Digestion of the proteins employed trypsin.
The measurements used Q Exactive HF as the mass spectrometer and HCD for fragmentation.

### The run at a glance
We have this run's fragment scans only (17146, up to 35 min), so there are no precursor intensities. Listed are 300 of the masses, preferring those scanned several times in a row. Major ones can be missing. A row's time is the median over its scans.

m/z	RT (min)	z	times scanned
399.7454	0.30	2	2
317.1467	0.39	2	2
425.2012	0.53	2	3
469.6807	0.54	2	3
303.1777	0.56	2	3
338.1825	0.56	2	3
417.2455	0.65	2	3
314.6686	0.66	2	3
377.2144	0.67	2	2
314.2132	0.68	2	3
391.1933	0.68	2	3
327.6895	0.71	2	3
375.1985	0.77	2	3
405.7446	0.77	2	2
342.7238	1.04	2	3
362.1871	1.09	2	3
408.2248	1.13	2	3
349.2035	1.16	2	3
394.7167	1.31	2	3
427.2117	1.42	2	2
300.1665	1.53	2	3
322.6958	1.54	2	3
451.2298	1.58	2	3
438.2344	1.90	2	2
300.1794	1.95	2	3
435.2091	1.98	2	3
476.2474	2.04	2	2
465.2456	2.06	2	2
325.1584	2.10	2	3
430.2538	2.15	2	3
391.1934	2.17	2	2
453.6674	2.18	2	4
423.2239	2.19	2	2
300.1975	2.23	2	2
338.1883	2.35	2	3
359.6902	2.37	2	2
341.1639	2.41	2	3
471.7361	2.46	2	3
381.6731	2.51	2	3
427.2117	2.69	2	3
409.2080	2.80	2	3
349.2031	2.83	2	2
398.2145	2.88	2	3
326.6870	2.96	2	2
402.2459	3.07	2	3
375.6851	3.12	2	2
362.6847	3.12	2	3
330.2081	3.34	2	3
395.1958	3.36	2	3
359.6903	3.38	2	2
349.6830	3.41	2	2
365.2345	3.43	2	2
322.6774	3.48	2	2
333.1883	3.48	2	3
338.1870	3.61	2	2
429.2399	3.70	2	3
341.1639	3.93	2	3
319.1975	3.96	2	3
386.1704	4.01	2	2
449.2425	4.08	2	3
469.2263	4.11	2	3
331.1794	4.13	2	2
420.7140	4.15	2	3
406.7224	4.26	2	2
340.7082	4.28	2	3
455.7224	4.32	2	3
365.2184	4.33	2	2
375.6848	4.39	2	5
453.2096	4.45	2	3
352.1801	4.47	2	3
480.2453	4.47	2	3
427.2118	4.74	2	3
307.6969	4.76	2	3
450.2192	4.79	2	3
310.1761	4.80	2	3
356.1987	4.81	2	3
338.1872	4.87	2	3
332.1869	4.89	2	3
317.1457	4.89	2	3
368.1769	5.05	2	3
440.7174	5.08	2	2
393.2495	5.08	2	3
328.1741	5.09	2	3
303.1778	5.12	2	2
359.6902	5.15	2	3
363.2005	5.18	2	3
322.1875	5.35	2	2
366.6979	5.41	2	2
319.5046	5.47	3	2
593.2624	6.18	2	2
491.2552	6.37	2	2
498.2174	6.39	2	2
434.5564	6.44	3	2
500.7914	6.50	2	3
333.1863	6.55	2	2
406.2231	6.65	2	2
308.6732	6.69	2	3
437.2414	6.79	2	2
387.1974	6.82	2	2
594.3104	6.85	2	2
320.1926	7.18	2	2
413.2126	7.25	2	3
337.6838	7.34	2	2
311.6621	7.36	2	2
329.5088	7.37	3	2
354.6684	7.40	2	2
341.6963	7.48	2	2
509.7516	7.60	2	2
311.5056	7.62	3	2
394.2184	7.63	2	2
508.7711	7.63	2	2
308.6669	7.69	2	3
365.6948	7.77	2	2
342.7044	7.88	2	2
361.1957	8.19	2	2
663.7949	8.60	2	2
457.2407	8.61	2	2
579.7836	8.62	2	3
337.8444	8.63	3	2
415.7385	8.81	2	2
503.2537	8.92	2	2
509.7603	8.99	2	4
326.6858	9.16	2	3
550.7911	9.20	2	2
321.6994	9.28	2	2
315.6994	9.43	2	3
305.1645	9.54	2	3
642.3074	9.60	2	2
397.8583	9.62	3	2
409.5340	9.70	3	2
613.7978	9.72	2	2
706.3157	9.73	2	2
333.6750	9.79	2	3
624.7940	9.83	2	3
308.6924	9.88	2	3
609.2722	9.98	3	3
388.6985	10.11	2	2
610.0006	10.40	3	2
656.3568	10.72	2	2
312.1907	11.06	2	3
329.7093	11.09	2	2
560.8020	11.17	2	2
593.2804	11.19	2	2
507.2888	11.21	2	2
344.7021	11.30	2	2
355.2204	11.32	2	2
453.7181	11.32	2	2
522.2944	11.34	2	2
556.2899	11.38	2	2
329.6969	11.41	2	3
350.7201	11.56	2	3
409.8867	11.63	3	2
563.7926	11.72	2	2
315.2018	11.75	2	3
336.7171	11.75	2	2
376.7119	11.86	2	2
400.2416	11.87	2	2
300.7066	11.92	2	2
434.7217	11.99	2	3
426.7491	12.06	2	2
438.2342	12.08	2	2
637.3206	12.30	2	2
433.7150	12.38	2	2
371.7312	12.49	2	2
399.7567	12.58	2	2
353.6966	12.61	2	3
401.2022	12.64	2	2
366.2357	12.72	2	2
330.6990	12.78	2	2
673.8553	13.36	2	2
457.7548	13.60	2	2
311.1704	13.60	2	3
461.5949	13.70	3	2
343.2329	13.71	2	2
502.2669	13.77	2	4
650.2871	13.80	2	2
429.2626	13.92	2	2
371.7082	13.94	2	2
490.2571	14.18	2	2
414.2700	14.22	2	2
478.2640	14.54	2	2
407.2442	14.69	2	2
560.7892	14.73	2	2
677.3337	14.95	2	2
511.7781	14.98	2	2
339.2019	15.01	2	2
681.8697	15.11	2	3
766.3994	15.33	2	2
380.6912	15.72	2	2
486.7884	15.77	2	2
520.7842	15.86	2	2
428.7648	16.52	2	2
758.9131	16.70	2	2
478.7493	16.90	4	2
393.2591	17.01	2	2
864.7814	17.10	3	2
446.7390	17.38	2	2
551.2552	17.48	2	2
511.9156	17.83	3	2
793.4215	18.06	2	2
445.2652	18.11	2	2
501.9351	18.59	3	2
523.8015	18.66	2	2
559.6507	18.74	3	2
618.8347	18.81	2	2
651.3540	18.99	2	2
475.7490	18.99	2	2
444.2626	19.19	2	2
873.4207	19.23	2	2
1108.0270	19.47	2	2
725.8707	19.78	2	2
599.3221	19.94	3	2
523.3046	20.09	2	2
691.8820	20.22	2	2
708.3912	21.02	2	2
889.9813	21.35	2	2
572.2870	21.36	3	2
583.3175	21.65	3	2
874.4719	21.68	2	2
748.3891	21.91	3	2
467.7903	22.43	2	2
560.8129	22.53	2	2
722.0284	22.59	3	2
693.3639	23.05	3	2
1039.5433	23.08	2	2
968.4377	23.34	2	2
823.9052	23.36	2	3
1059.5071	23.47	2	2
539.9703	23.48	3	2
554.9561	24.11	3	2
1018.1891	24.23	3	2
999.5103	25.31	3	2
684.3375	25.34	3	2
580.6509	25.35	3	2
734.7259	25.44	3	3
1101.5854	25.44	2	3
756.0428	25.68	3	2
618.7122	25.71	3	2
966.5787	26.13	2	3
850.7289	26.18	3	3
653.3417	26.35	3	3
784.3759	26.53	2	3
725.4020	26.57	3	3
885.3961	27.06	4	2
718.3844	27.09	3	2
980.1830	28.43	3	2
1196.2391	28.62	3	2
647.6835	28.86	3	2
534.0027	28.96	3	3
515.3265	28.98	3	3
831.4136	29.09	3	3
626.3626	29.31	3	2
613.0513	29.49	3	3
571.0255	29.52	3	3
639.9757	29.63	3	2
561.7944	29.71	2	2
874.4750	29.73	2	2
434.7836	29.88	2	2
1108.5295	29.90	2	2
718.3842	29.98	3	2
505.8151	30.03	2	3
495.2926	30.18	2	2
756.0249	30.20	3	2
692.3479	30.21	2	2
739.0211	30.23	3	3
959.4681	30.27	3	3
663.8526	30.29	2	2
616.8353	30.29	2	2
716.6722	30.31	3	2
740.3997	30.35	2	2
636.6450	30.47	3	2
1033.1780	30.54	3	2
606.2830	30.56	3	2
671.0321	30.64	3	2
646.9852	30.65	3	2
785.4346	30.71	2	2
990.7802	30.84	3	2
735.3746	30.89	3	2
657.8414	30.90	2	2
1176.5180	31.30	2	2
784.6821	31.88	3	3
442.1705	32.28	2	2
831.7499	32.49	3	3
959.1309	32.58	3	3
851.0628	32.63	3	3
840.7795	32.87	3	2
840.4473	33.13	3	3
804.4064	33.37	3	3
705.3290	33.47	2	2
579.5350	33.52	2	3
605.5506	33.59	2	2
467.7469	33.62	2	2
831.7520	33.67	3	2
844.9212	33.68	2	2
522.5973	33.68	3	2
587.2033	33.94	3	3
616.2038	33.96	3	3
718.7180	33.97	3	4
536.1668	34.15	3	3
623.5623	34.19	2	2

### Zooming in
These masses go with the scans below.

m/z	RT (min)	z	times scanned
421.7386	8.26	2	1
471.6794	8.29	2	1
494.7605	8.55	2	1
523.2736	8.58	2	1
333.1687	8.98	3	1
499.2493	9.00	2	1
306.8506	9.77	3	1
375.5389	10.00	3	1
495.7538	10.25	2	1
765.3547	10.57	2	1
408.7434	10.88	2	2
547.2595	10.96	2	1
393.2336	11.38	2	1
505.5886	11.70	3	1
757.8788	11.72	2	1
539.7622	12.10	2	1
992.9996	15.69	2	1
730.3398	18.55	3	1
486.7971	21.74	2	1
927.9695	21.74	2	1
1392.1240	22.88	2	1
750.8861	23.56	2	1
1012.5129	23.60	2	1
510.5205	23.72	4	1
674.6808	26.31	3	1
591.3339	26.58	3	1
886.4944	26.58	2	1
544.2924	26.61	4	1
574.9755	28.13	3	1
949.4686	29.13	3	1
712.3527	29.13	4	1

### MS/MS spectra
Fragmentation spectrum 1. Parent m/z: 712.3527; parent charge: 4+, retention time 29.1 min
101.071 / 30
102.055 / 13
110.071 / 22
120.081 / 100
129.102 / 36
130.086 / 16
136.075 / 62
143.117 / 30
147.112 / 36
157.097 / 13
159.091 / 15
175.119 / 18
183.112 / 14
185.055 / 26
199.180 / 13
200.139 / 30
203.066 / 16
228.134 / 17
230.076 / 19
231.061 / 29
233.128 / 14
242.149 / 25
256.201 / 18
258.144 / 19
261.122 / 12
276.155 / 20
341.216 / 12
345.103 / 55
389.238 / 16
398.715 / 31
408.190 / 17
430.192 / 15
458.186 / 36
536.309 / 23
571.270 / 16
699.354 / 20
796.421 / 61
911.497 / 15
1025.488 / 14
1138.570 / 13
Best hit: DDNLLQVAM(+15.99)ELEHIALNDPYFIEK 90%
Fragment annotation: {"y1": 147.112, "y2": 276.155, "y3": 389.238, "y4": 536.309, "y6": 796.421, "y6++": 398.715, "y8": 1025.488, "y9": 1138.570, "b2": 231.061, "b3": 345.103, "b4": 458.186, "b5": 571.270, "y1-H2O": 129.102, "y1-NH3": 130.086, "y2-H2O": 258.144, "a2": 203.066, "a4": 430.192, "internal NL-CO": 200.139, "internal NL": 228.134, "internal DN": 230.076, "internal PY-CO": 233.128, "internal LQ": 242.149, "internal PY": 261.122, "internal NLL": 341.216, "internal PYF": 408.190, "Imm-Q": 101.071, "Imm-E": 102.055, "Imm-H": 110.071, "Imm-F": 120.081, "Imm-Y": 136.075}

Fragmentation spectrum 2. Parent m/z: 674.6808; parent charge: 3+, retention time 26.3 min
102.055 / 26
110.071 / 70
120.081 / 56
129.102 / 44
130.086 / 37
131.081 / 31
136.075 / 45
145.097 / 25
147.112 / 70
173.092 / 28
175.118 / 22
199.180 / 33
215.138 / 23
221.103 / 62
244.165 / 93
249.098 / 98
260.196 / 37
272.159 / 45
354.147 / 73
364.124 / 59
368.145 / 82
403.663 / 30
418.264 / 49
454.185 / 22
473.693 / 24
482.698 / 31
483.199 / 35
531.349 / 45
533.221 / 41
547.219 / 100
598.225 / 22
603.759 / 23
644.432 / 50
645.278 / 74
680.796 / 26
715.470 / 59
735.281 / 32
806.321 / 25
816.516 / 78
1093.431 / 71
Best hit: (-17.03)-QHDFSHATGELTALLSAIK 99%
Fragment annotation: {"y1": 147.112, "y2": 260.196, "y4": 418.264, "y5": 531.349, "y6": 644.432, "y7": 715.470, "y8": 816.516, "b2": 249.098, "b3": 364.124, "b5": 598.225, "b6": 735.281, "b6++": 368.145, "b7": 806.321, "b7++": 403.663, "b8++": 454.185, "b9++": 482.698, "b10": 1093.431, "b10++": 547.219, "b11++": 603.759, "y1-H2O": 129.102, "y1-NH3": 130.086, "b9-H2O++": 473.693, "b12-H2O++": 645.278, "b13-H2O++": 680.796, "a2": 221.103, "internal AT-CO": 145.097, "internal AT": 173.092, "internal LT": 215.138, "internal LSA": 272.159, "Imm-E": 102.055, "Imm-H": 110.071, "Imm-F": 120.081, "b9++ iso1": 483.199}

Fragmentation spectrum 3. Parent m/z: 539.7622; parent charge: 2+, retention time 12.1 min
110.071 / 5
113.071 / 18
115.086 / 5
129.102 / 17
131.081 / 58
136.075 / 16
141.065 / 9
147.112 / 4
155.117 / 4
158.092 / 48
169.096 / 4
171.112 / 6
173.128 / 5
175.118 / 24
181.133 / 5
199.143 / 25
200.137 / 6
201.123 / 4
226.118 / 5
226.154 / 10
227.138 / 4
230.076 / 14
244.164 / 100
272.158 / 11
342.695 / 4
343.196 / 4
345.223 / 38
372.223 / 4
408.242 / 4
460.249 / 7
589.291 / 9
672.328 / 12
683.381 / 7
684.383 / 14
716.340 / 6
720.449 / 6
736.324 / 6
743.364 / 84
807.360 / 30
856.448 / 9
Best hit: (+57.02)-TIAM(+15.99)EDGLR 70%
Fragment annotation: {"y1": 175.118, "y3": 345.223, "y4": 460.249, "y5": 589.291, "y6": 736.324, "y7": 807.360, "b2": 272.158, "b3": 343.196, "y1-NH3": 158.092, "y6-CH4SO": 672.328, "y7-CH4SO": 743.364, "y8-CH4SO": 856.448, "a1": 131.081, "a2": 244.164, "internal GL": 171.112}

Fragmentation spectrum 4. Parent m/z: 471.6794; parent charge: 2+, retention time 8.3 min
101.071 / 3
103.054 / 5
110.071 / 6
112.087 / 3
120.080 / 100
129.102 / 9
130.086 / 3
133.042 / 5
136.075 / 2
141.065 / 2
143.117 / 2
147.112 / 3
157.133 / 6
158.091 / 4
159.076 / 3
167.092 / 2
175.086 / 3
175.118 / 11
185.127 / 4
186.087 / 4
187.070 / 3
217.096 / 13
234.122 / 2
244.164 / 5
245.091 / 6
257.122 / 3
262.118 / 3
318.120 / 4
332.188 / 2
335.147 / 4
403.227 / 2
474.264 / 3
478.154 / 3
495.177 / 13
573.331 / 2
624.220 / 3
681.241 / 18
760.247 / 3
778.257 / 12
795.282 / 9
Best hit: FNGEC(+57.02)C(+57.02)R 99%
Fragment annotation: {"y1": 175.118, "y2": 335.147, "y3": 495.177, "y4": 624.220, "y5": 681.241, "y6": 795.282, "b2": 262.118, "y1-NH3": 158.091, "y2-NH3": 318.120, "y3-NH3": 478.154, "y6-NH3": 778.257, "b2-NH3": 245.091, "a2": 234.122, "internal GE-CO": 159.076, "internal GE": 187.070, "Imm-R-NH3": 112.087, "Imm-F": 120.080, "Imm-C(cam)": 133.042}

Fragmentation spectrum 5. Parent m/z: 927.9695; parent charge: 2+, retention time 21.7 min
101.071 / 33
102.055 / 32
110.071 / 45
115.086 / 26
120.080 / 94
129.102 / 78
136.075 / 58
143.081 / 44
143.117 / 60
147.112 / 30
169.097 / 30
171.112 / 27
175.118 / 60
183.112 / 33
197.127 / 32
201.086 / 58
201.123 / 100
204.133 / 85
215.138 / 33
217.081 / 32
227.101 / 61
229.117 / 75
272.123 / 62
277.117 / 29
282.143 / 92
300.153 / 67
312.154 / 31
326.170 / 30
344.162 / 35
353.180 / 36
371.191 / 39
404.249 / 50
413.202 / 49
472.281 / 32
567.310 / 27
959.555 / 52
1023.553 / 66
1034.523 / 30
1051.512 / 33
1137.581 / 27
Best hit: EVAAEFANPVM(+15.99)LYSIGK 99%
Fragment annotation: {"y1": 147.112, "y2": 204.133, "y4": 404.249, "y5": 567.310, "y9": 1023.553, "b2": 229.117, "b3": 300.153, "b4": 371.191, "y1-H2O": 129.102, "y9-CH4SO": 959.555, "b3-H2O": 282.143, "b4-H2O": 353.180, "a1": 102.055, "a2": 201.123, "internal AA-CO": 115.086, "internal AA": 143.081, "internal VA-CO": 143.117, "internal VA": 171.112, "internal PV": 197.127, "internal AE": 201.086, "internal AAE": 272.123, "internal EF": 277.117, "internal PVM(+15.99)": 344.162, "Imm-F": 120.080, "Imm-Y": 136.075}

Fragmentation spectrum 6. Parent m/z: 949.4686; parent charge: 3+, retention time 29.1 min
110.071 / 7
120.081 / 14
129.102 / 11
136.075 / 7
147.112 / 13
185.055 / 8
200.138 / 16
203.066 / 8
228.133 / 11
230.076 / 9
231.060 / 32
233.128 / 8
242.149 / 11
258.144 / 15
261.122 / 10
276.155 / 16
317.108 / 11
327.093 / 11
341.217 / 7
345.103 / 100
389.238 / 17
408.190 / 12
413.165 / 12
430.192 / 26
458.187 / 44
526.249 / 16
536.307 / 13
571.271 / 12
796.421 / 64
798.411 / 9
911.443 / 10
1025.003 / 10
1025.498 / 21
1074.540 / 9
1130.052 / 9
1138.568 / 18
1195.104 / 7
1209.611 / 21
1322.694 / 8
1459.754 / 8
The same neutral mass as scan 1, in a different charge state and at about the same time. Shared peaks include that scan's b5, y1, y2, y3, y4, y6, y8 and y9.
Best hit: DDNLLQVAM(+15.99)ELEHIALNDPYFIEK 99%
Fragment annotation: {"y1": 147.112, "y2": 276.155, "y3": 389.238, "y4": 536.307, "y6": 796.421, "y7": 911.443, "y8": 1025.498, "y9": 1138.568, "y10": 1209.611, "y11": 1322.694, "y12": 1459.754, "y17++": 1025.003, "y18++": 1074.540, "y20++": 1195.104, "b2": 231.060, "b3": 345.103, "b4": 458.187, "b5": 571.271, "y1-H2O": 129.102, "y2-H2O": 258.144, "y19-NH3++": 1130.052, "b3-H2O": 327.093, "a2": 203.066, "a3": 317.108, "a4": 430.192, "internal NL-CO": 200.138, "internal NL": 228.133, "internal DN": 230.076, "internal PY-CO": 233.128, "internal LQ": 242.149, "internal PY": 261.122, "internal NLL": 341.217, "internal PYF": 408.190, "Imm-H": 110.071, "Imm-F": 120.081, "Imm-Y": 136.075}

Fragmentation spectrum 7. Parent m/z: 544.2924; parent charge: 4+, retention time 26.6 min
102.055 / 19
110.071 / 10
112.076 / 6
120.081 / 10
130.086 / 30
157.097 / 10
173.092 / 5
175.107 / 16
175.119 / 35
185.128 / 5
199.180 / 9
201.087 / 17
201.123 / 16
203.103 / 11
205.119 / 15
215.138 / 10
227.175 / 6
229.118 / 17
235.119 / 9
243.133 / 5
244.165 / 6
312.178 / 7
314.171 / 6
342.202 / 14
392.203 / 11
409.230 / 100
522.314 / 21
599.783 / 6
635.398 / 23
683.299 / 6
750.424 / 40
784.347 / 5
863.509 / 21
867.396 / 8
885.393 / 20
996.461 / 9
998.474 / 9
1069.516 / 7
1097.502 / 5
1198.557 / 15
Best hit: TTDTHTLDIAEILDLLPHR 99%
Fragment annotation: {"y1": 175.119, "y2": 312.178, "y3": 409.230, "y3++": 205.119, "y4": 522.314, "y5": 635.398, "y6": 750.424, "y7": 863.509, "b2": 203.103, "b8": 885.393, "b9": 998.474, "b10": 1069.516, "b11": 1198.557, "b11++": 599.783, "y3-NH3": 392.203, "a2": 175.107, "internal AE-CO": 173.092, "internal IA": 185.128, "internal IL-CO": 199.180, "internal AE": 201.087, "internal LD-CO": 201.123, "internal TL": 215.138, "internal IL": 227.175, "internal LD": 229.118, "internal PH": 235.119, "internal EI": 243.133, "internal IAE": 314.171, "internal LDI": 342.202, "Imm-E": 102.055, "Imm-H": 110.071}

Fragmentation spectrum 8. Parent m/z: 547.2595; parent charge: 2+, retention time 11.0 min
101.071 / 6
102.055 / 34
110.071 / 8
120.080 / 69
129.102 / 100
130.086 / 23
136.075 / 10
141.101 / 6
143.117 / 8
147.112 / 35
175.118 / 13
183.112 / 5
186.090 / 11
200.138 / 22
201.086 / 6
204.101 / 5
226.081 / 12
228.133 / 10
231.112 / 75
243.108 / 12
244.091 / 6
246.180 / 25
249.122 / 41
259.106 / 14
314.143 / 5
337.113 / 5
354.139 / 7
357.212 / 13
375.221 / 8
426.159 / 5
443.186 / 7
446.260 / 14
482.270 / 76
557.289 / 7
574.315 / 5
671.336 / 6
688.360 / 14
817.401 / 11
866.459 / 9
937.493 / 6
Best hit: EFENQAEVK 99%
Fragment annotation: {"y1": 147.112, "y2": 246.180, "y3": 375.221, "y4": 446.260, "y5": 574.315, "y6": 688.360, "y7": 817.401, "y1-H2O": 129.102, "y1-NH3": 130.086, "y3-H2O": 357.212, "y5-NH3": 557.289, "y6-NH3": 671.336, "b2-H2O": 259.106, "a1": 102.055, "a2": 249.122, "internal AE": 201.086, "internal EN-H2O": 226.081, "internal NQ": 243.108, "internal EN": 244.091, "internal NQA": 314.143, "internal ENQA": 443.186, "Imm-Q": 101.071, "Imm-F": 120.080}

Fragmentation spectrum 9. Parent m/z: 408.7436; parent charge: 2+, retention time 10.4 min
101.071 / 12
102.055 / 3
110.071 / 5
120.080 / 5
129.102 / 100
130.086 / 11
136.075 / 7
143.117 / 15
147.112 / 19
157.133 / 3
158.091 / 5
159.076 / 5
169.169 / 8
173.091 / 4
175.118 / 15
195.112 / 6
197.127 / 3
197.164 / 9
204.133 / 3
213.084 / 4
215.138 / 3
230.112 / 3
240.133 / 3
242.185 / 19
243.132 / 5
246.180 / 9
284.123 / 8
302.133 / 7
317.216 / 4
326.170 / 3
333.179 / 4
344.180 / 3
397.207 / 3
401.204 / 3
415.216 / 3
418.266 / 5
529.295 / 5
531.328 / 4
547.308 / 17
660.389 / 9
Best hit: (+57.02)-VIETAVK 90%
Fragment annotation: {"y1": 147.112, "y2": 246.180, "y3": 317.216, "y4": 418.266, "y5": 547.308, "y6": 660.389, "y1-NH3": 130.086, "y5-H2O": 529.295, "a1": 129.102, "a2": 242.185, "internal TA": 173.091, "internal IE-CO": 215.138, "internal IE": 243.132, "internal ETA-H2O": 284.123, "internal ETA": 302.133, "internal IET-H2O": 326.170, "internal IET": 344.180, "internal ETAV": 401.204, "internal IETA": 415.216, "Imm-E": 102.055}

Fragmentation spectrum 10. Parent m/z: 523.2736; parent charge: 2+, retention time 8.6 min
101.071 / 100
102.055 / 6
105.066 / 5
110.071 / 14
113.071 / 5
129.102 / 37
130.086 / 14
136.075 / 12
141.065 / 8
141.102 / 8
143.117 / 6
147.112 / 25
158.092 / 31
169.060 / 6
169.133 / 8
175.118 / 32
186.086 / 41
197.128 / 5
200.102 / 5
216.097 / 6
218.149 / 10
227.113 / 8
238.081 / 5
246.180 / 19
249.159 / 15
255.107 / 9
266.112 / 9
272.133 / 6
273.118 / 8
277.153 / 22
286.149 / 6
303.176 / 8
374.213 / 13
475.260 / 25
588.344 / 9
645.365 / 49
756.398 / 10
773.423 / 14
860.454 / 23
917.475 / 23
Best hit: (+57.02)-AGSQGLTAQR 85%
Fragment annotation: {"y1": 175.118, "y2": 303.176, "y3": 374.213, "y4": 475.260, "y5": 588.344, "y6": 645.365, "y7": 773.423, "y8": 860.454, "y9": 917.475, "b2": 186.086, "b3": 273.118, "y2-NH3": 286.149, "y7-NH3": 756.398, "b3-H2O": 255.107, "a1": 101.071, "a2": 158.092, "internal AQ": 200.102, "internal SQ": 216.097}

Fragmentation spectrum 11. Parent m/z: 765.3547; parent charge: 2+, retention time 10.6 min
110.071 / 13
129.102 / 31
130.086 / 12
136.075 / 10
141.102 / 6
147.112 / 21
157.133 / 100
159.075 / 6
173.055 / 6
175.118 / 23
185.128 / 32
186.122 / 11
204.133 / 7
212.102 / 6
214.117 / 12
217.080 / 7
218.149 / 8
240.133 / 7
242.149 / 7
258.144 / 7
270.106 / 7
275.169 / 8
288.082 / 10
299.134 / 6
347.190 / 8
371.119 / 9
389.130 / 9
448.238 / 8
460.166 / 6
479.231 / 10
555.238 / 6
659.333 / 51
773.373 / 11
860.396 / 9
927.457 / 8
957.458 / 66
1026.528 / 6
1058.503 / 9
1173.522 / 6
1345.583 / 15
Best hit: AIGDDTPSNPNTAEK 99%
Fragment annotation: {"y1": 147.112, "y3": 347.190, "y4": 448.238, "y6": 659.333, "y7": 773.373, "y8": 860.396, "y9": 957.458, "y9++": 479.231, "y10": 1058.503, "y11": 1173.522, "y13": 1345.583, "b2": 185.128, "b3": 242.149, "y1-H2O": 129.102, "y1-NH3": 130.086, "y2-H2O": 258.144, "b6-H2O": 555.238, "a2": 157.133, "internal GD": 173.055, "internal NP": 212.102, "internal DT": 217.080, "internal GDD": 288.082, "internal PSN": 299.134, "internal GDDT": 389.130}

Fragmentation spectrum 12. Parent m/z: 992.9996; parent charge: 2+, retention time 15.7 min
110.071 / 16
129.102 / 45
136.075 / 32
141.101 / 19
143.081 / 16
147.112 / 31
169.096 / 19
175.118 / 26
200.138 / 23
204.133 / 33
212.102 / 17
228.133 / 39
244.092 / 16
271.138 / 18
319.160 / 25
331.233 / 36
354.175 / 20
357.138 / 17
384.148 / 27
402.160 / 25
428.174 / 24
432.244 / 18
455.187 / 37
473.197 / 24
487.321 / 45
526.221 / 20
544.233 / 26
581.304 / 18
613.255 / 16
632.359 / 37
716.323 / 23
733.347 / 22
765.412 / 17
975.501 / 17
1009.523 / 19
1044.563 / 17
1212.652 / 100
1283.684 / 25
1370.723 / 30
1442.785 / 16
Best hit: AASDGAAASAPAGQQVSLLDGK 90%
Fragment annotation: {"y1": 147.112, "y2": 204.133, "y3": 319.160, "y4": 432.244, "y6": 632.359, "y10": 1044.563, "y12": 1212.652, "y13": 1283.684, "y14": 1370.723, "b2": 143.081, "b5": 402.160, "b6": 473.197, "b7": 544.233, "y1-H2O": 129.102, "b3-H2O": 212.102, "b5-H2O": 384.148, "b6-H2O": 455.187, "b7-H2O": 526.221, "internal AP-CO": 141.101, "internal AP": 169.096, "internal QV-CO": 200.138, "internal QV": 228.133, "internal DGA": 244.092, "internal GAAA": 271.138, "internal PAGQ": 354.175, "internal PAGQQV": 581.304}

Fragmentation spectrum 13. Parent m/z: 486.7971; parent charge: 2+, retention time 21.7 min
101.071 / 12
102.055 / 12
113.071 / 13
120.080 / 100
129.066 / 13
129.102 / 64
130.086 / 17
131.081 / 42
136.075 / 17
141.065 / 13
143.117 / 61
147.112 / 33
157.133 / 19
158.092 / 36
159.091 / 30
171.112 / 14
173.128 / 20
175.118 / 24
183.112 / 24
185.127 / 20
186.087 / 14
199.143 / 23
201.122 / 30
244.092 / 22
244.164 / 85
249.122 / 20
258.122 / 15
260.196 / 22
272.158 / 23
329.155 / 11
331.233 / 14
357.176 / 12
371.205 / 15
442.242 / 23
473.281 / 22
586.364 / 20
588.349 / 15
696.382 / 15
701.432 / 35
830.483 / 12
Best hit: (+57.02)-TLLAWAIK 70%
Fragment annotation: {"y1": 147.112, "y2": 260.196, "y3": 331.233, "y5": 588.349, "y6": 701.432, "b2": 272.158, "y1-H2O": 129.102, "y1-NH3": 130.086, "a1": 131.081, "a2": 244.164, "internal LAW": 371.205, "internal LAWA": 442.242, "Imm-W": 159.091}

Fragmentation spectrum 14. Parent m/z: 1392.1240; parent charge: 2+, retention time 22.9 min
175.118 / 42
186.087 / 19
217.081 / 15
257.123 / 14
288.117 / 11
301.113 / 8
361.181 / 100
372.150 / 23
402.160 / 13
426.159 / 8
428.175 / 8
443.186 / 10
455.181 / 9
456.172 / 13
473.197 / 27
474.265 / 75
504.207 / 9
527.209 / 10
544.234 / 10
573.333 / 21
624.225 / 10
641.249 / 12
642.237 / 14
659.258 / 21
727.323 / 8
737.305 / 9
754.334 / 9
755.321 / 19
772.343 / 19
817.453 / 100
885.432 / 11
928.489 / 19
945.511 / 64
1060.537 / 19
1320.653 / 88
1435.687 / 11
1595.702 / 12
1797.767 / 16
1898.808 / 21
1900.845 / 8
Best hit: TDANAADLLTSDC(+57.02)DPYDQPFVIGER 99%
Fragment annotation: {"y1": 175.118, "y3": 361.181, "y4": 474.265, "y5": 573.333, "y7": 817.453, "y8": 945.511, "y9": 1060.537, "y11": 1320.653, "y12": 1435.687, "y13": 1595.702, "y15": 1797.767, "y16": 1898.808, "b2": 217.081, "b3": 288.117, "b4": 402.160, "b5": 473.197, "b6": 544.234, "b7": 659.258, "b8": 772.343, "b9": 885.432, "y8-NH3": 928.489, "b5-NH3": 456.172, "b6-NH3": 527.209, "b7-H2O": 641.249, "b7-NH3": 642.237, "b8-H2O": 754.334, "b8-NH3": 755.321, "internal AN": 186.087, "internal ANA": 257.123, "internal DAN": 301.113, "internal DANA": 372.150, "internal PYDQ": 504.207}

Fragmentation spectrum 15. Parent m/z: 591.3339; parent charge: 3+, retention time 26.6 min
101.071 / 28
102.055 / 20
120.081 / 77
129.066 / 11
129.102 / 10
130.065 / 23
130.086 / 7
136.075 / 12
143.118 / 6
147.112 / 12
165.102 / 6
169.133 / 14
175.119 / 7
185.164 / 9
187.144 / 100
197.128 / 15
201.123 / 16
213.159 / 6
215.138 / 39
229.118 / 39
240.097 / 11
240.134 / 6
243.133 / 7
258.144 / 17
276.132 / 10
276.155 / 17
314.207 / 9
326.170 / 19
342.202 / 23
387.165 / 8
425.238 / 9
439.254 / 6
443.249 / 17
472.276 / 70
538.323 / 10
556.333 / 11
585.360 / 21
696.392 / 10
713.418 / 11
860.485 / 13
Best hit: TIVELVEQFQLPVEK 99%
Fragment annotation: {"y1": 147.112, "y2": 276.155, "y4": 472.276, "y5": 585.360, "y6": 713.418, "y7": 860.485, "b2": 215.138, "b3": 314.207, "b4": 443.249, "b5": 556.333, "y1-H2O": 129.102, "y1-NH3": 130.086, "y2-H2O": 258.144, "y6-NH3": 696.392, "b2-H2O": 197.128, "b4-H2O": 425.238, "b5-H2O": 538.323, "a2": 187.144, "internal IV-CO": 185.164, "internal VE-CO": 201.123, "internal IV": 213.159, "internal VE": 229.118, "internal EL": 243.133, "internal QF": 276.132, "internal PVE": 326.170, "internal IVE": 342.202, "internal LPVE": 439.254, "Imm-Q": 101.071, "Imm-E": 102.055, "Imm-F": 120.081}

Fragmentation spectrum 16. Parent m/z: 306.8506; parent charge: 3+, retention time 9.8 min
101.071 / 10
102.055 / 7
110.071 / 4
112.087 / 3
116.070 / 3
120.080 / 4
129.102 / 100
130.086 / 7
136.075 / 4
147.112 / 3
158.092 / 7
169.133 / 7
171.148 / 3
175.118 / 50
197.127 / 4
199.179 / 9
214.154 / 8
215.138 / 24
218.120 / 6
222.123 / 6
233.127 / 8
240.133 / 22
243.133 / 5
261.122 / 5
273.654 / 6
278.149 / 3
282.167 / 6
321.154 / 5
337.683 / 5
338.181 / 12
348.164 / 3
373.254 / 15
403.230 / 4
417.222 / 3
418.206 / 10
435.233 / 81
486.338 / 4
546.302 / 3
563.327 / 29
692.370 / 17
Best hit: ILEKPYR 99%
Fragment annotation: {"y1": 175.118, "y2": 338.181, "y3": 435.233, "y3++": 218.120, "y4": 563.327, "y4++": 282.167, "y5": 692.370, "y6++": 403.230, "y1-NH3": 158.092, "y2-NH3": 321.154, "y3-H2O": 417.222, "y3-NH3": 418.206, "y4-NH3": 546.302, "y4-NH3++": 273.654, "y5-H2O++": 337.683, "a2": 199.179, "internal LE-CO": 215.138, "internal PY-CO": 233.127, "internal LE": 243.133, "internal PY": 261.122, "Imm-E": 102.055, "Imm-R-NH3": 112.087, "Imm-Y": 136.075}

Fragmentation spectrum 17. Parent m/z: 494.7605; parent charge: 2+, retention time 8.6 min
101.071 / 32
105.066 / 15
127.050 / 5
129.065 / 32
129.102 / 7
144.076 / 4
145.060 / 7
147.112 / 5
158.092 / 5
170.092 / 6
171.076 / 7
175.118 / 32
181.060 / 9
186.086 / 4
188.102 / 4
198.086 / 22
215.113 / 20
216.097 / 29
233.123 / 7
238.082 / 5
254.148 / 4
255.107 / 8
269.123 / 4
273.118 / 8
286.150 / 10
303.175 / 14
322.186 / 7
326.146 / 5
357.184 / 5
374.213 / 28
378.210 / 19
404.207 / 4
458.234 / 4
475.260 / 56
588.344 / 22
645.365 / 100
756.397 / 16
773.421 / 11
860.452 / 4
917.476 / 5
Compared with scan 10, this peptide measures about 57.03 Da lighter. Shared peaks include that scan's y2, y3, y4, y5, y6, y7, y8 and y9. Shifted by that mass: scan 10's b2 to 129.065, b3 to 216.097.
Best hit: AGSQGLTAQR 99%
Fragment annotation: {"y1": 175.118, "y2": 303.175, "y3": 374.213, "y4": 475.260, "y5": 588.344, "y6": 645.365, "y7": 773.421, "y8": 860.452, "y9": 917.476, "b2": 129.065, "b3": 216.097, "y1-NH3": 158.092, "y2-NH3": 286.150, "y3-NH3": 357.184, "y4-NH3": 458.234, "y7-NH3": 756.397, "y7-H2O++": 378.210, "b3-H2O": 198.086, "b4-H2O": 326.146, "a2": 101.071, "a3": 188.102, "internal GS-H2O": 127.050, "internal GS": 145.060, "internal QG": 186.086, "internal GSQ-H2O": 255.107, "internal GSQ": 273.118}

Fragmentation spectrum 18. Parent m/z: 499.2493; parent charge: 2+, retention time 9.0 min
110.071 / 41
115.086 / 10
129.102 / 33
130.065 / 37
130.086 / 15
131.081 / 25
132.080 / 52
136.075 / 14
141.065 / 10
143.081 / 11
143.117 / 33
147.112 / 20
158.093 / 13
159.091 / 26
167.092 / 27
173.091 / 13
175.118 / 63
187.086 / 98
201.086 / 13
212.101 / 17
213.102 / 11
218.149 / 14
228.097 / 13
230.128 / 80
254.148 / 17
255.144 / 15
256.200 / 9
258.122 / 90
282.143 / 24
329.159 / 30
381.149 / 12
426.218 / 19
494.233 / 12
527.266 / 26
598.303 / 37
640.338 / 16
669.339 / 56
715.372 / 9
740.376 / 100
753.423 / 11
Best hit: AWAAATGGHR 99%
Fragment annotation: {"y1": 175.118, "y4": 426.218, "y5": 527.266, "y6": 598.303, "y7": 669.339, "y8": 740.376, "b2": 258.122, "b3": 329.159, "y1-NH3": 158.093, "a2": 230.128, "internal AA-CO": 115.086, "internal AA": 143.081, "internal AT": 173.091, "Imm-H": 110.071, "Imm-W": 159.091}

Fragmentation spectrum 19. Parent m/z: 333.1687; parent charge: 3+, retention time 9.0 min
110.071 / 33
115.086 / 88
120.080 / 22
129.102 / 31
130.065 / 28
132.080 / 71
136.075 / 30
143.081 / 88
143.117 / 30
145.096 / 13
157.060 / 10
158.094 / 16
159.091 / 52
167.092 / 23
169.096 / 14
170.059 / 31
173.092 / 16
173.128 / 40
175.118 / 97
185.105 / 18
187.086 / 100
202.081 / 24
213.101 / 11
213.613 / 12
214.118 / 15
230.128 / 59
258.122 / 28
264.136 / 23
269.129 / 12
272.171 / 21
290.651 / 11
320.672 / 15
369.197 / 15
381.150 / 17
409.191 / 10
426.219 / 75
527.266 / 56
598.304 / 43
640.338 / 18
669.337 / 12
The same neutral mass as scan 18, in a different charge state and at about the same time. The peaks in common include scan 18's b2, y1, y4, y5, y6 and y7.
Best hit: AWAAATGGHR 99%
Fragment annotation: {"y1": 175.118, "y3": 369.197, "y4": 426.219, "y4++": 213.613, "y5": 527.266, "y5++": 264.136, "y6": 598.304, "y7": 669.337, "b2": 258.122, "y1-NH3": 158.094, "y4-NH3": 409.191, "y6-H2O++": 290.651, "a2": 230.128, "internal AA-CO": 115.086, "internal AA": 143.081, "internal AT-CO": 145.096, "internal AT": 173.092, "internal AAA": 214.118, "Imm-H": 110.071, "Imm-W": 159.091}

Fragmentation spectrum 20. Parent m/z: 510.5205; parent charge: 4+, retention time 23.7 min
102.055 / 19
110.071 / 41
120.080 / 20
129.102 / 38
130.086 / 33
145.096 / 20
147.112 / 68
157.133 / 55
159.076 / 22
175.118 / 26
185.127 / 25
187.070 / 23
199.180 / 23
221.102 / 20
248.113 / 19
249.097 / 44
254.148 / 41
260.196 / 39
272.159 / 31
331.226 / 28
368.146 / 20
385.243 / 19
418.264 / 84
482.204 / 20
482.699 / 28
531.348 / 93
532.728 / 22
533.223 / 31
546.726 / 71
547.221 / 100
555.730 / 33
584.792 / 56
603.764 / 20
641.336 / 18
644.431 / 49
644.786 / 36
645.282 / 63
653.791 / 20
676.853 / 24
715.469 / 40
Relative to scan 2, this peptide measures about 17.03 Da heavier. The peaks in common include that scan's y1, y2, y4, y5, y6 and y7. Moved by the same mass, divided by the ion's charge: that scan's b10++ to 555.730.
Best hit: QHDFSHATGELTALLSAIK 90%
Fragment annotation: {"y1": 147.112, "y2": 260.196, "y4": 418.264, "y5": 531.348, "y6": 644.431, "y7": 715.469, "b10++": 555.730, "y1-H2O": 129.102, "y1-NH3": 130.086, "b2-H2O": 248.113, "b2-NH3": 249.097, "b6-NH3++": 368.146, "b9-H2O++": 482.204, "b9-NH3++": 482.699, "b10-H2O++": 546.726, "b10-NH3++": 547.221, "b11-NH3++": 603.764, "b12-H2O++": 653.791, "internal AL-CO": 157.133, "internal TG": 159.076, "internal AL": 185.127, "internal GE": 187.070, "internal LSA-H2O": 254.148, "internal LSA": 272.159, "internal ALLS": 385.243, "Imm-E": 102.055, "Imm-H": 110.071, "Imm-F": 120.080}

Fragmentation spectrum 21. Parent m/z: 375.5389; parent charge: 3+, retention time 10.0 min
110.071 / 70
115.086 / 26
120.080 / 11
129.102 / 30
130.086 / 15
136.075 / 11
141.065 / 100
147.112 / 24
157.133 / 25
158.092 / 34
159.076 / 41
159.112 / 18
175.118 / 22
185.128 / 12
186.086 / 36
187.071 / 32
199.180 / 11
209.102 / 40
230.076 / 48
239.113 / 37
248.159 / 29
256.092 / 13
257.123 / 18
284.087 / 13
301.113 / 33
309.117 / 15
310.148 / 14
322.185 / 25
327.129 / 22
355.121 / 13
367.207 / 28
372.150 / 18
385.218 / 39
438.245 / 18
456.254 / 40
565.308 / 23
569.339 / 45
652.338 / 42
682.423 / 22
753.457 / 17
Best hit: ADNAAIIAHTK 99%
Fragment annotation: {"y1": 147.112, "y2": 248.159, "y3": 385.218, "y4": 456.254, "y5": 569.339, "y6": 682.423, "y7": 753.457, "b2": 187.071, "b3": 301.113, "b4": 372.150, "y1-H2O": 129.102, "y1-NH3": 130.086, "y3-H2O": 367.207, "y4-H2O": 438.245, "b3-NH3": 284.087, "b4-NH3": 355.121, "a2": 159.076, "internal AI-CO": 157.133, "internal NA-CO": 158.092, "internal AI": 185.128, "internal NA": 186.086, "internal AH": 209.102, "internal DN": 230.076, "internal HT": 239.113, "internal NAA": 257.123, "internal AHT": 310.148, "internal IAH": 322.185, "Imm-H": 110.071}

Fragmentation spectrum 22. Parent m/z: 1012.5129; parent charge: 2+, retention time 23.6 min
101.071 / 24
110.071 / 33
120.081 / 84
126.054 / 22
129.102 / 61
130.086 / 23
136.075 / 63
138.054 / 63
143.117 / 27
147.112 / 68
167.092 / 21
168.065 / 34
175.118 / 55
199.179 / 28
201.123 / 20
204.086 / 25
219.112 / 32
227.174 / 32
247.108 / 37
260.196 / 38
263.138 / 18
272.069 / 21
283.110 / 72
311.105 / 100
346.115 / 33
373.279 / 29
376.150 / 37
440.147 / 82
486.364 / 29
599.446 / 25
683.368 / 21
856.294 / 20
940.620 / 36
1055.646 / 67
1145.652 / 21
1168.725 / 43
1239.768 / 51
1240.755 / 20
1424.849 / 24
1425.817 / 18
Best hit: M(+15.99)YEC(+57.02)GQAIDGGAGVLLLIK 99%
Fragment annotation: {"y1": 147.112, "y2": 260.196, "y3": 373.279, "y4": 486.364, "y5": 599.446, "y10": 940.620, "y11": 1055.646, "y12": 1168.725, "y13": 1239.768, "y15": 1424.849, "b2": 311.105, "b3": 440.147, "b7": 856.294, "y1-H2O": 129.102, "y1-NH3": 130.086, "b2-CH4SO": 247.108, "b3-CH4SO": 376.150, "a2": 283.110, "internal LL-CO": 199.179, "internal LL": 227.174, "internal C(+57.02)GQ": 346.115, "Imm-Q": 101.071, "Imm-Y": 136.075}

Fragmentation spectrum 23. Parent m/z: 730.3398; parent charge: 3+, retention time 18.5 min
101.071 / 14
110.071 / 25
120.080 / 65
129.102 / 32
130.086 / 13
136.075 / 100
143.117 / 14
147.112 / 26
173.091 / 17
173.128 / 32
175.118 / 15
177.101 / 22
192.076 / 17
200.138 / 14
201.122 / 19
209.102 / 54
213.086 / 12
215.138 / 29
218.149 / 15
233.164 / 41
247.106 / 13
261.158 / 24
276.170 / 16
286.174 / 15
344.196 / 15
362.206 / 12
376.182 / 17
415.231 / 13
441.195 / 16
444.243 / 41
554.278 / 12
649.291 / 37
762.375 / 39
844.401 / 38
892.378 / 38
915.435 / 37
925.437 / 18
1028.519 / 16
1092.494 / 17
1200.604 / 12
Best hit: AHPDVELYTASIDQC(+57.02)LNDK 90%
Fragment annotation: {"y1": 147.112, "y3": 376.182, "y7": 892.378, "y9": 1092.494, "b2": 209.102, "b6": 649.291, "b7": 762.375, "b8": 925.437, "y1-H2O": 129.102, "y1-NH3": 130.086, "internal PDVE": 441.195, "internal PDVEL": 554.278, "Imm-Q": 101.071, "Imm-H": 110.071, "Imm-Y": 136.075}
Likely also present: FLTALAGVDEPEAK, 2+, precursor 730.88. Ions: y2 218.149, b2 261.158, b3 362.206, y4 444.243, y8 844.401, y9 915.435, y10 1028.519, y12 1200.604

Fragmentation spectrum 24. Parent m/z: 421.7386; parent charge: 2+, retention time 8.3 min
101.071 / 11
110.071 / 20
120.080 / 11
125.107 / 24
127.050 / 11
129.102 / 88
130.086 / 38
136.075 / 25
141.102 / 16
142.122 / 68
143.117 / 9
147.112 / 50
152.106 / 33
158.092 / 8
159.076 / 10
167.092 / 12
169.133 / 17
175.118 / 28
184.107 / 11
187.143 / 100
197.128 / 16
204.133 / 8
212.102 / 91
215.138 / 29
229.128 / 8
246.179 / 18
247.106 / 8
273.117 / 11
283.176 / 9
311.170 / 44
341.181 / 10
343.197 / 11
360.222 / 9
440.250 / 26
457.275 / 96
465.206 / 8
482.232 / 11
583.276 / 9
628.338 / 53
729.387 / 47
Best hit: LTGNPNVK 99%
Fragment annotation: {"y1": 147.112, "y2": 246.179, "y3": 360.222, "y4": 457.275, "y6": 628.338, "y7": 729.387, "b2": 215.138, "y1-H2O": 129.102, "y1-NH3": 130.086, "y3-NH3": 343.197, "y4-NH3": 440.250, "b2-H2O": 197.128, "a2": 187.143, "internal TG": 159.076, "internal NP-CO": 184.107, "internal NP": 212.102, "internal TGN": 273.117, "internal PNV": 311.170}

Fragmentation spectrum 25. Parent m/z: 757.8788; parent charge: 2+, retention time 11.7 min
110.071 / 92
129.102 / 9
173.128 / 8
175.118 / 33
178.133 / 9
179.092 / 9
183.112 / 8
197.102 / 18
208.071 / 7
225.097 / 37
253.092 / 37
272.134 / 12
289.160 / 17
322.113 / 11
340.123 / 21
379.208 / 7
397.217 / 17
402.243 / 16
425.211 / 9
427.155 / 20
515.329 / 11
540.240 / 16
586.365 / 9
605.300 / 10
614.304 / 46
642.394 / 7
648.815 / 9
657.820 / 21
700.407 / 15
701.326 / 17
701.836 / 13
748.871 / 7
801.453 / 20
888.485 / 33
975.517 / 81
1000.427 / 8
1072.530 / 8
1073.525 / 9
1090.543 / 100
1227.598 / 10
Best hit: ISSHDSSTNALINR 99%
Fragment annotation: {"y1": 175.118, "y2": 289.160, "y3": 402.243, "y4": 515.329, "y5": 586.365, "y6": 700.407, "y7": 801.453, "y8": 888.485, "y9": 975.517, "y10": 1090.543, "y11": 1227.598, "y11++": 614.304, "y12++": 657.820, "b4": 425.211, "b5": 540.240, "b10": 1000.427, "y2-NH3": 272.134, "y10-H2O": 1072.530, "y10-NH3": 1073.525, "y11-H2O++": 605.300, "y12-H2O++": 648.815, "b2-H2O": 183.112, "a2": 173.128, "a4": 397.217, "parent-H2O++": 748.871, "internal SH-CO": 197.102, "internal SH": 225.097, "internal HD": 253.092, "internal SHD-H2O": 322.113, "internal SHD": 340.123, "internal SSHD": 427.155, "Imm-H": 110.071}

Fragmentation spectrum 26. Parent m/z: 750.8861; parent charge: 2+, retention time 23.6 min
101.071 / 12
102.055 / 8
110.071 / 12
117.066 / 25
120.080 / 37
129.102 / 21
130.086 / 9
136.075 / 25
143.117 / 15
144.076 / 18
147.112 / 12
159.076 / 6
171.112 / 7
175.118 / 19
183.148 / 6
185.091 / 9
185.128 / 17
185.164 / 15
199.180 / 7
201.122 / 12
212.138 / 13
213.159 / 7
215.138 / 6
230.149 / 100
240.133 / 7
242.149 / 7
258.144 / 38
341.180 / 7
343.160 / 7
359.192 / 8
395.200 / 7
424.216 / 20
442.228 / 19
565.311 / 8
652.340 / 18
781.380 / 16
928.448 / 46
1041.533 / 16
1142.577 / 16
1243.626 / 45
Best hit: (+57.02)-SITTLFESGLYGR 60%
Fragment annotation: {"y1": 175.118, "y3": 395.200, "y5": 565.311, "y6": 652.340, "y7": 781.380, "y8": 928.448, "y9": 1041.533, "y10": 1142.577, "y11": 1243.626, "b2": 258.144, "b3": 359.192, "b2-H2O": 240.133, "b3-H2O": 341.180, "b4-H2O": 442.228, "a1": 117.066, "a2": 230.149, "internal GL-CO": 143.117, "internal GL": 171.112, "internal IT": 215.138, "Imm-E": 102.055, "Imm-F": 120.080, "Imm-Y": 136.075}

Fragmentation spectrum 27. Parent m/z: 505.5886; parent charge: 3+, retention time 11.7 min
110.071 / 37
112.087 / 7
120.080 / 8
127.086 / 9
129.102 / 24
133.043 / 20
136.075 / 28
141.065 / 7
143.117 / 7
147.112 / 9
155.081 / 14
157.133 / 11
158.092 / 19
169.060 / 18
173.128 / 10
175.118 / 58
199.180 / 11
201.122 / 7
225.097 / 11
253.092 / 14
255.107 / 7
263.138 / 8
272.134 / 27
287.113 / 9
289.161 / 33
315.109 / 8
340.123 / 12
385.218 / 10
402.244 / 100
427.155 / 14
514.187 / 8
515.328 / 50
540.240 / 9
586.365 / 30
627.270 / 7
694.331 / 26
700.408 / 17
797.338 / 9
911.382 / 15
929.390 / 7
Same neutral mass as scan 25, at another charge and at about the same time. The peaks in common include that scan's b5, y1, y2, y3, y4, y5 and y6.
Best hit: ISSHDSSTNALINR 99%
Fragment annotation: {"y1": 175.118, "y2": 289.161, "y3": 402.244, "y4": 515.328, "y5": 586.365, "y6": 700.408, "b2": 201.122, "b5": 540.240, "b6": 627.270, "b9": 929.390, "y1-NH3": 158.092, "y2-NH3": 272.134, "y3-NH3": 385.218, "b8-H2O": 797.338, "b9-H2O": 911.382, "a2": 173.128, "internal SH": 225.097, "internal HD": 253.092, "internal SHD": 340.123, "internal SSHD": 427.155, "Imm-H": 110.071, "Imm-R-NH3": 112.087}

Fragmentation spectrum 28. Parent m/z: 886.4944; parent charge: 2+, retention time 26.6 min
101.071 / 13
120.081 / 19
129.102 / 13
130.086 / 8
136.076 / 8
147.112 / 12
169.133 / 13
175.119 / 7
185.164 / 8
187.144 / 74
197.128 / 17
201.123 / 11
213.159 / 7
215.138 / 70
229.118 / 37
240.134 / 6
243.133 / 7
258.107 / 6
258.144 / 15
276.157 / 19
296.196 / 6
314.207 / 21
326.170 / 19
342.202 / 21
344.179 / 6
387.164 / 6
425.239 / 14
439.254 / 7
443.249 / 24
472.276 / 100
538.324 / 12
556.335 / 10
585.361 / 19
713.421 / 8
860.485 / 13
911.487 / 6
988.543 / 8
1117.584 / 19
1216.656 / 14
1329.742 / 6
The same neutral mass as scan 15, at another charge and at about the same time. The peaks in common include scan 15's b4, b5, y1, y2, y4, y5, y6 and y7.
Best hit: TIVELVEQFQLPVEK 99%
Fragment annotation: {"y1": 147.112, "y2": 276.157, "y4": 472.276, "y5": 585.361, "y6": 713.421, "y7": 860.485, "y8": 988.543, "y9": 1117.584, "y10": 1216.656, "y11": 1329.742, "b2": 215.138, "b3": 314.207, "b4": 443.249, "b5": 556.335, "y1-H2O": 129.102, "y1-NH3": 130.086, "y2-H2O": 258.144, "b2-H2O": 197.128, "b3-H2O": 296.196, "b4-H2O": 425.239, "b5-H2O": 538.324, "a2": 187.144, "internal IV-CO": 185.164, "internal VE-CO": 201.123, "internal IV": 213.159, "internal VE": 229.118, "internal EL": 243.133, "internal EQ": 258.107, "internal PVE": 326.170, "internal IVE": 342.202, "internal LPVE": 439.254, "Imm-Q": 101.071, "Imm-F": 120.081}

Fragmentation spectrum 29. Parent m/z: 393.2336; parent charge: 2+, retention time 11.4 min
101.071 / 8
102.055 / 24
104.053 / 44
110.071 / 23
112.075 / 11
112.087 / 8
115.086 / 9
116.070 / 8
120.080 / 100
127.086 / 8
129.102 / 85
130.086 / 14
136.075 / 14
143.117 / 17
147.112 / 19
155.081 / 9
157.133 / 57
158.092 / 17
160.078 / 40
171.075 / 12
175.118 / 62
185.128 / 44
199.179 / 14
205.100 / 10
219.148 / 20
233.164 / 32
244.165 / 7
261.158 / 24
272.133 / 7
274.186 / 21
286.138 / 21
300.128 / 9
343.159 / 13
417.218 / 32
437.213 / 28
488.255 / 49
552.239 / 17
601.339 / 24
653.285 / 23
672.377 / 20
Best hit: IAIAGAGGR 99%
Fragment annotation: {"y1": 175.118, "y5": 417.218, "y6": 488.255, "y7": 601.339, "y8": 672.377, "b2": 185.128, "y1-NH3": 158.092, "y3-NH3": 272.133, "a2": 157.133, "Imm-R-NH3": 112.087}

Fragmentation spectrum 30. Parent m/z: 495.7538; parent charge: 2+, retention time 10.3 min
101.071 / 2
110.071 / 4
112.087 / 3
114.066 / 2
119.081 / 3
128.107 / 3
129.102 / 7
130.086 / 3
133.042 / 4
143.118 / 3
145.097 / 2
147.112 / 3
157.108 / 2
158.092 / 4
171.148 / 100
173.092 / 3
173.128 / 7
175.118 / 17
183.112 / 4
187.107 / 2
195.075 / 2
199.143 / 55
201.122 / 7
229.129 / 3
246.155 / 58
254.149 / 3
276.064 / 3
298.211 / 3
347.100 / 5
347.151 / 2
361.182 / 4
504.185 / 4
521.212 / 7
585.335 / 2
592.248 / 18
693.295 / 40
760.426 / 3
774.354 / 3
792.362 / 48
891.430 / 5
Best hit: VVVTAC(+57.02)DAR 99%
Fragment annotation: {"y1": 175.118, "y2": 246.155, "y3": 361.182, "y4": 521.212, "y5": 592.248, "y6": 693.295, "y6++": 347.151, "y7": 792.362, "y8": 891.430, "b2": 199.143, "b3": 298.211, "y1-H2O": 157.108, "y1-NH3": 158.092, "y2-NH3": 229.129, "y4-NH3": 504.185, "y7-H2O": 774.354, "a2": 171.148, "internal TA-CO": 145.097, "internal TA": 173.092, "internal VT-CO": 173.128, "internal VT-H2O": 183.112, "internal VT": 201.122, "internal C(+57.02)D": 276.064, "internal AC(+57.02)D": 347.100, "Imm-R-NH3": 112.087, "Imm-C(cam)": 133.042}

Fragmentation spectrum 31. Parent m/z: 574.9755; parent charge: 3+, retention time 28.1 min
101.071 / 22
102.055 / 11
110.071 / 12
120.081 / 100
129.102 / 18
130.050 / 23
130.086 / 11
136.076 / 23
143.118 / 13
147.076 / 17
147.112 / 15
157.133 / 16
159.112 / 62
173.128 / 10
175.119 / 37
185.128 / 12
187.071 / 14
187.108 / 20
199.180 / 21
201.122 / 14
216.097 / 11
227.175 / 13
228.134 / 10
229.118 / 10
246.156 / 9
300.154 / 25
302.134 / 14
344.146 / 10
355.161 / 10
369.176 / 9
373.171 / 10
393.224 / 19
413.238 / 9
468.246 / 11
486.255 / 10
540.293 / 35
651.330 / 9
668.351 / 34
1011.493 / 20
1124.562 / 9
Best hit: SVDALLIDDIQFFAR 90%
Fragment annotation: {"y1": 175.119, "y2": 246.156, "y3": 393.224, "y4": 540.293, "y5": 668.351, "y8": 1011.493, "y9": 1124.562, "b2": 187.108, "b3": 302.134, "b4": 373.171, "b5": 486.255, "y5-NH3": 651.330, "b4-H2O": 355.161, "b5-H2O": 468.246, "a2": 159.112, "internal AL-CO": 157.133, "internal AL": 185.128, "internal DA": 187.071, "internal LL-CO": 199.180, "internal ID-CO": 201.122, "internal LL": 227.175, "internal ID": 229.118, "internal DAL": 300.154, "internal IDD": 344.146, "internal DALL": 413.238, "Imm-Q": 101.071, "Imm-F": 120.081}

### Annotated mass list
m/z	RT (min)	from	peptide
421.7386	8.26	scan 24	LTGNPNVK
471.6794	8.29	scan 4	FNGEC(+57.02)C(+57.02)R
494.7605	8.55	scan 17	AGSQGLTAQR
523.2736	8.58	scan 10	(+57.02)-AGSQGLTAQR
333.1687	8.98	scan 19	AWAAATGGHR
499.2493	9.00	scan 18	AWAAATGGHR
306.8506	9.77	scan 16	ILEKPYR
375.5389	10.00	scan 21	ADNAAIIAHTK
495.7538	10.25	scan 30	VVVTAC(+57.02)DAR
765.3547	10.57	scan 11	AIGDDTPSNPNTAEK
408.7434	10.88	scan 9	(+57.02)-VIETAVK
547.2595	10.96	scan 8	EFENQAEVK
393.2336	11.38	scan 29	IAIAGAGGR
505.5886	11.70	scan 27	ISSHDSSTNALINR
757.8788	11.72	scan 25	ISSHDSSTNALINR
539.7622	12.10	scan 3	(+57.02)-TIAM(+15.99)EDGLR (uncertain)
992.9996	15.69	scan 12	AASDGAAASAPAGQQVSLLDGK
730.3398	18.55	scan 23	AHPDVELYTASIDQC(+57.02)LNDK
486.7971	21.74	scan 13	(+57.02)-TLLAWAIK (uncertain)
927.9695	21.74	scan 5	EVAAEFANPVM(+15.99)LYSIGK
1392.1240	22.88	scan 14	TDANAADLLTSDC(+57.02)DPYDQPFVIGER
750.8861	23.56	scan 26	(+57.02)-SITTLFESGLYGR (uncertain)
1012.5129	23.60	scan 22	M(+15.99)YEC(+57.02)GQAIDGGAGVLLLIK
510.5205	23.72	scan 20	QHDFSHATGELTALLSAIK
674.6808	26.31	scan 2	(-17.03)-QHDFSHATGELTALLSAIK
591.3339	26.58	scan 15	TIVELVEQFQLPVEK
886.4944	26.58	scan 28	TIVELVEQFQLPVEK
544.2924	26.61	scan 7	TTDTHTLDIAEILDLLPHR
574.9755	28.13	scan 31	SVDALLIDDIQFFAR
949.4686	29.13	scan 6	DDNLLQVAM(+15.99)ELEHIALNDPYFIEK
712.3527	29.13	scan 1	DDNLLQVAM(+15.99)ELEHIALNDPYFIEK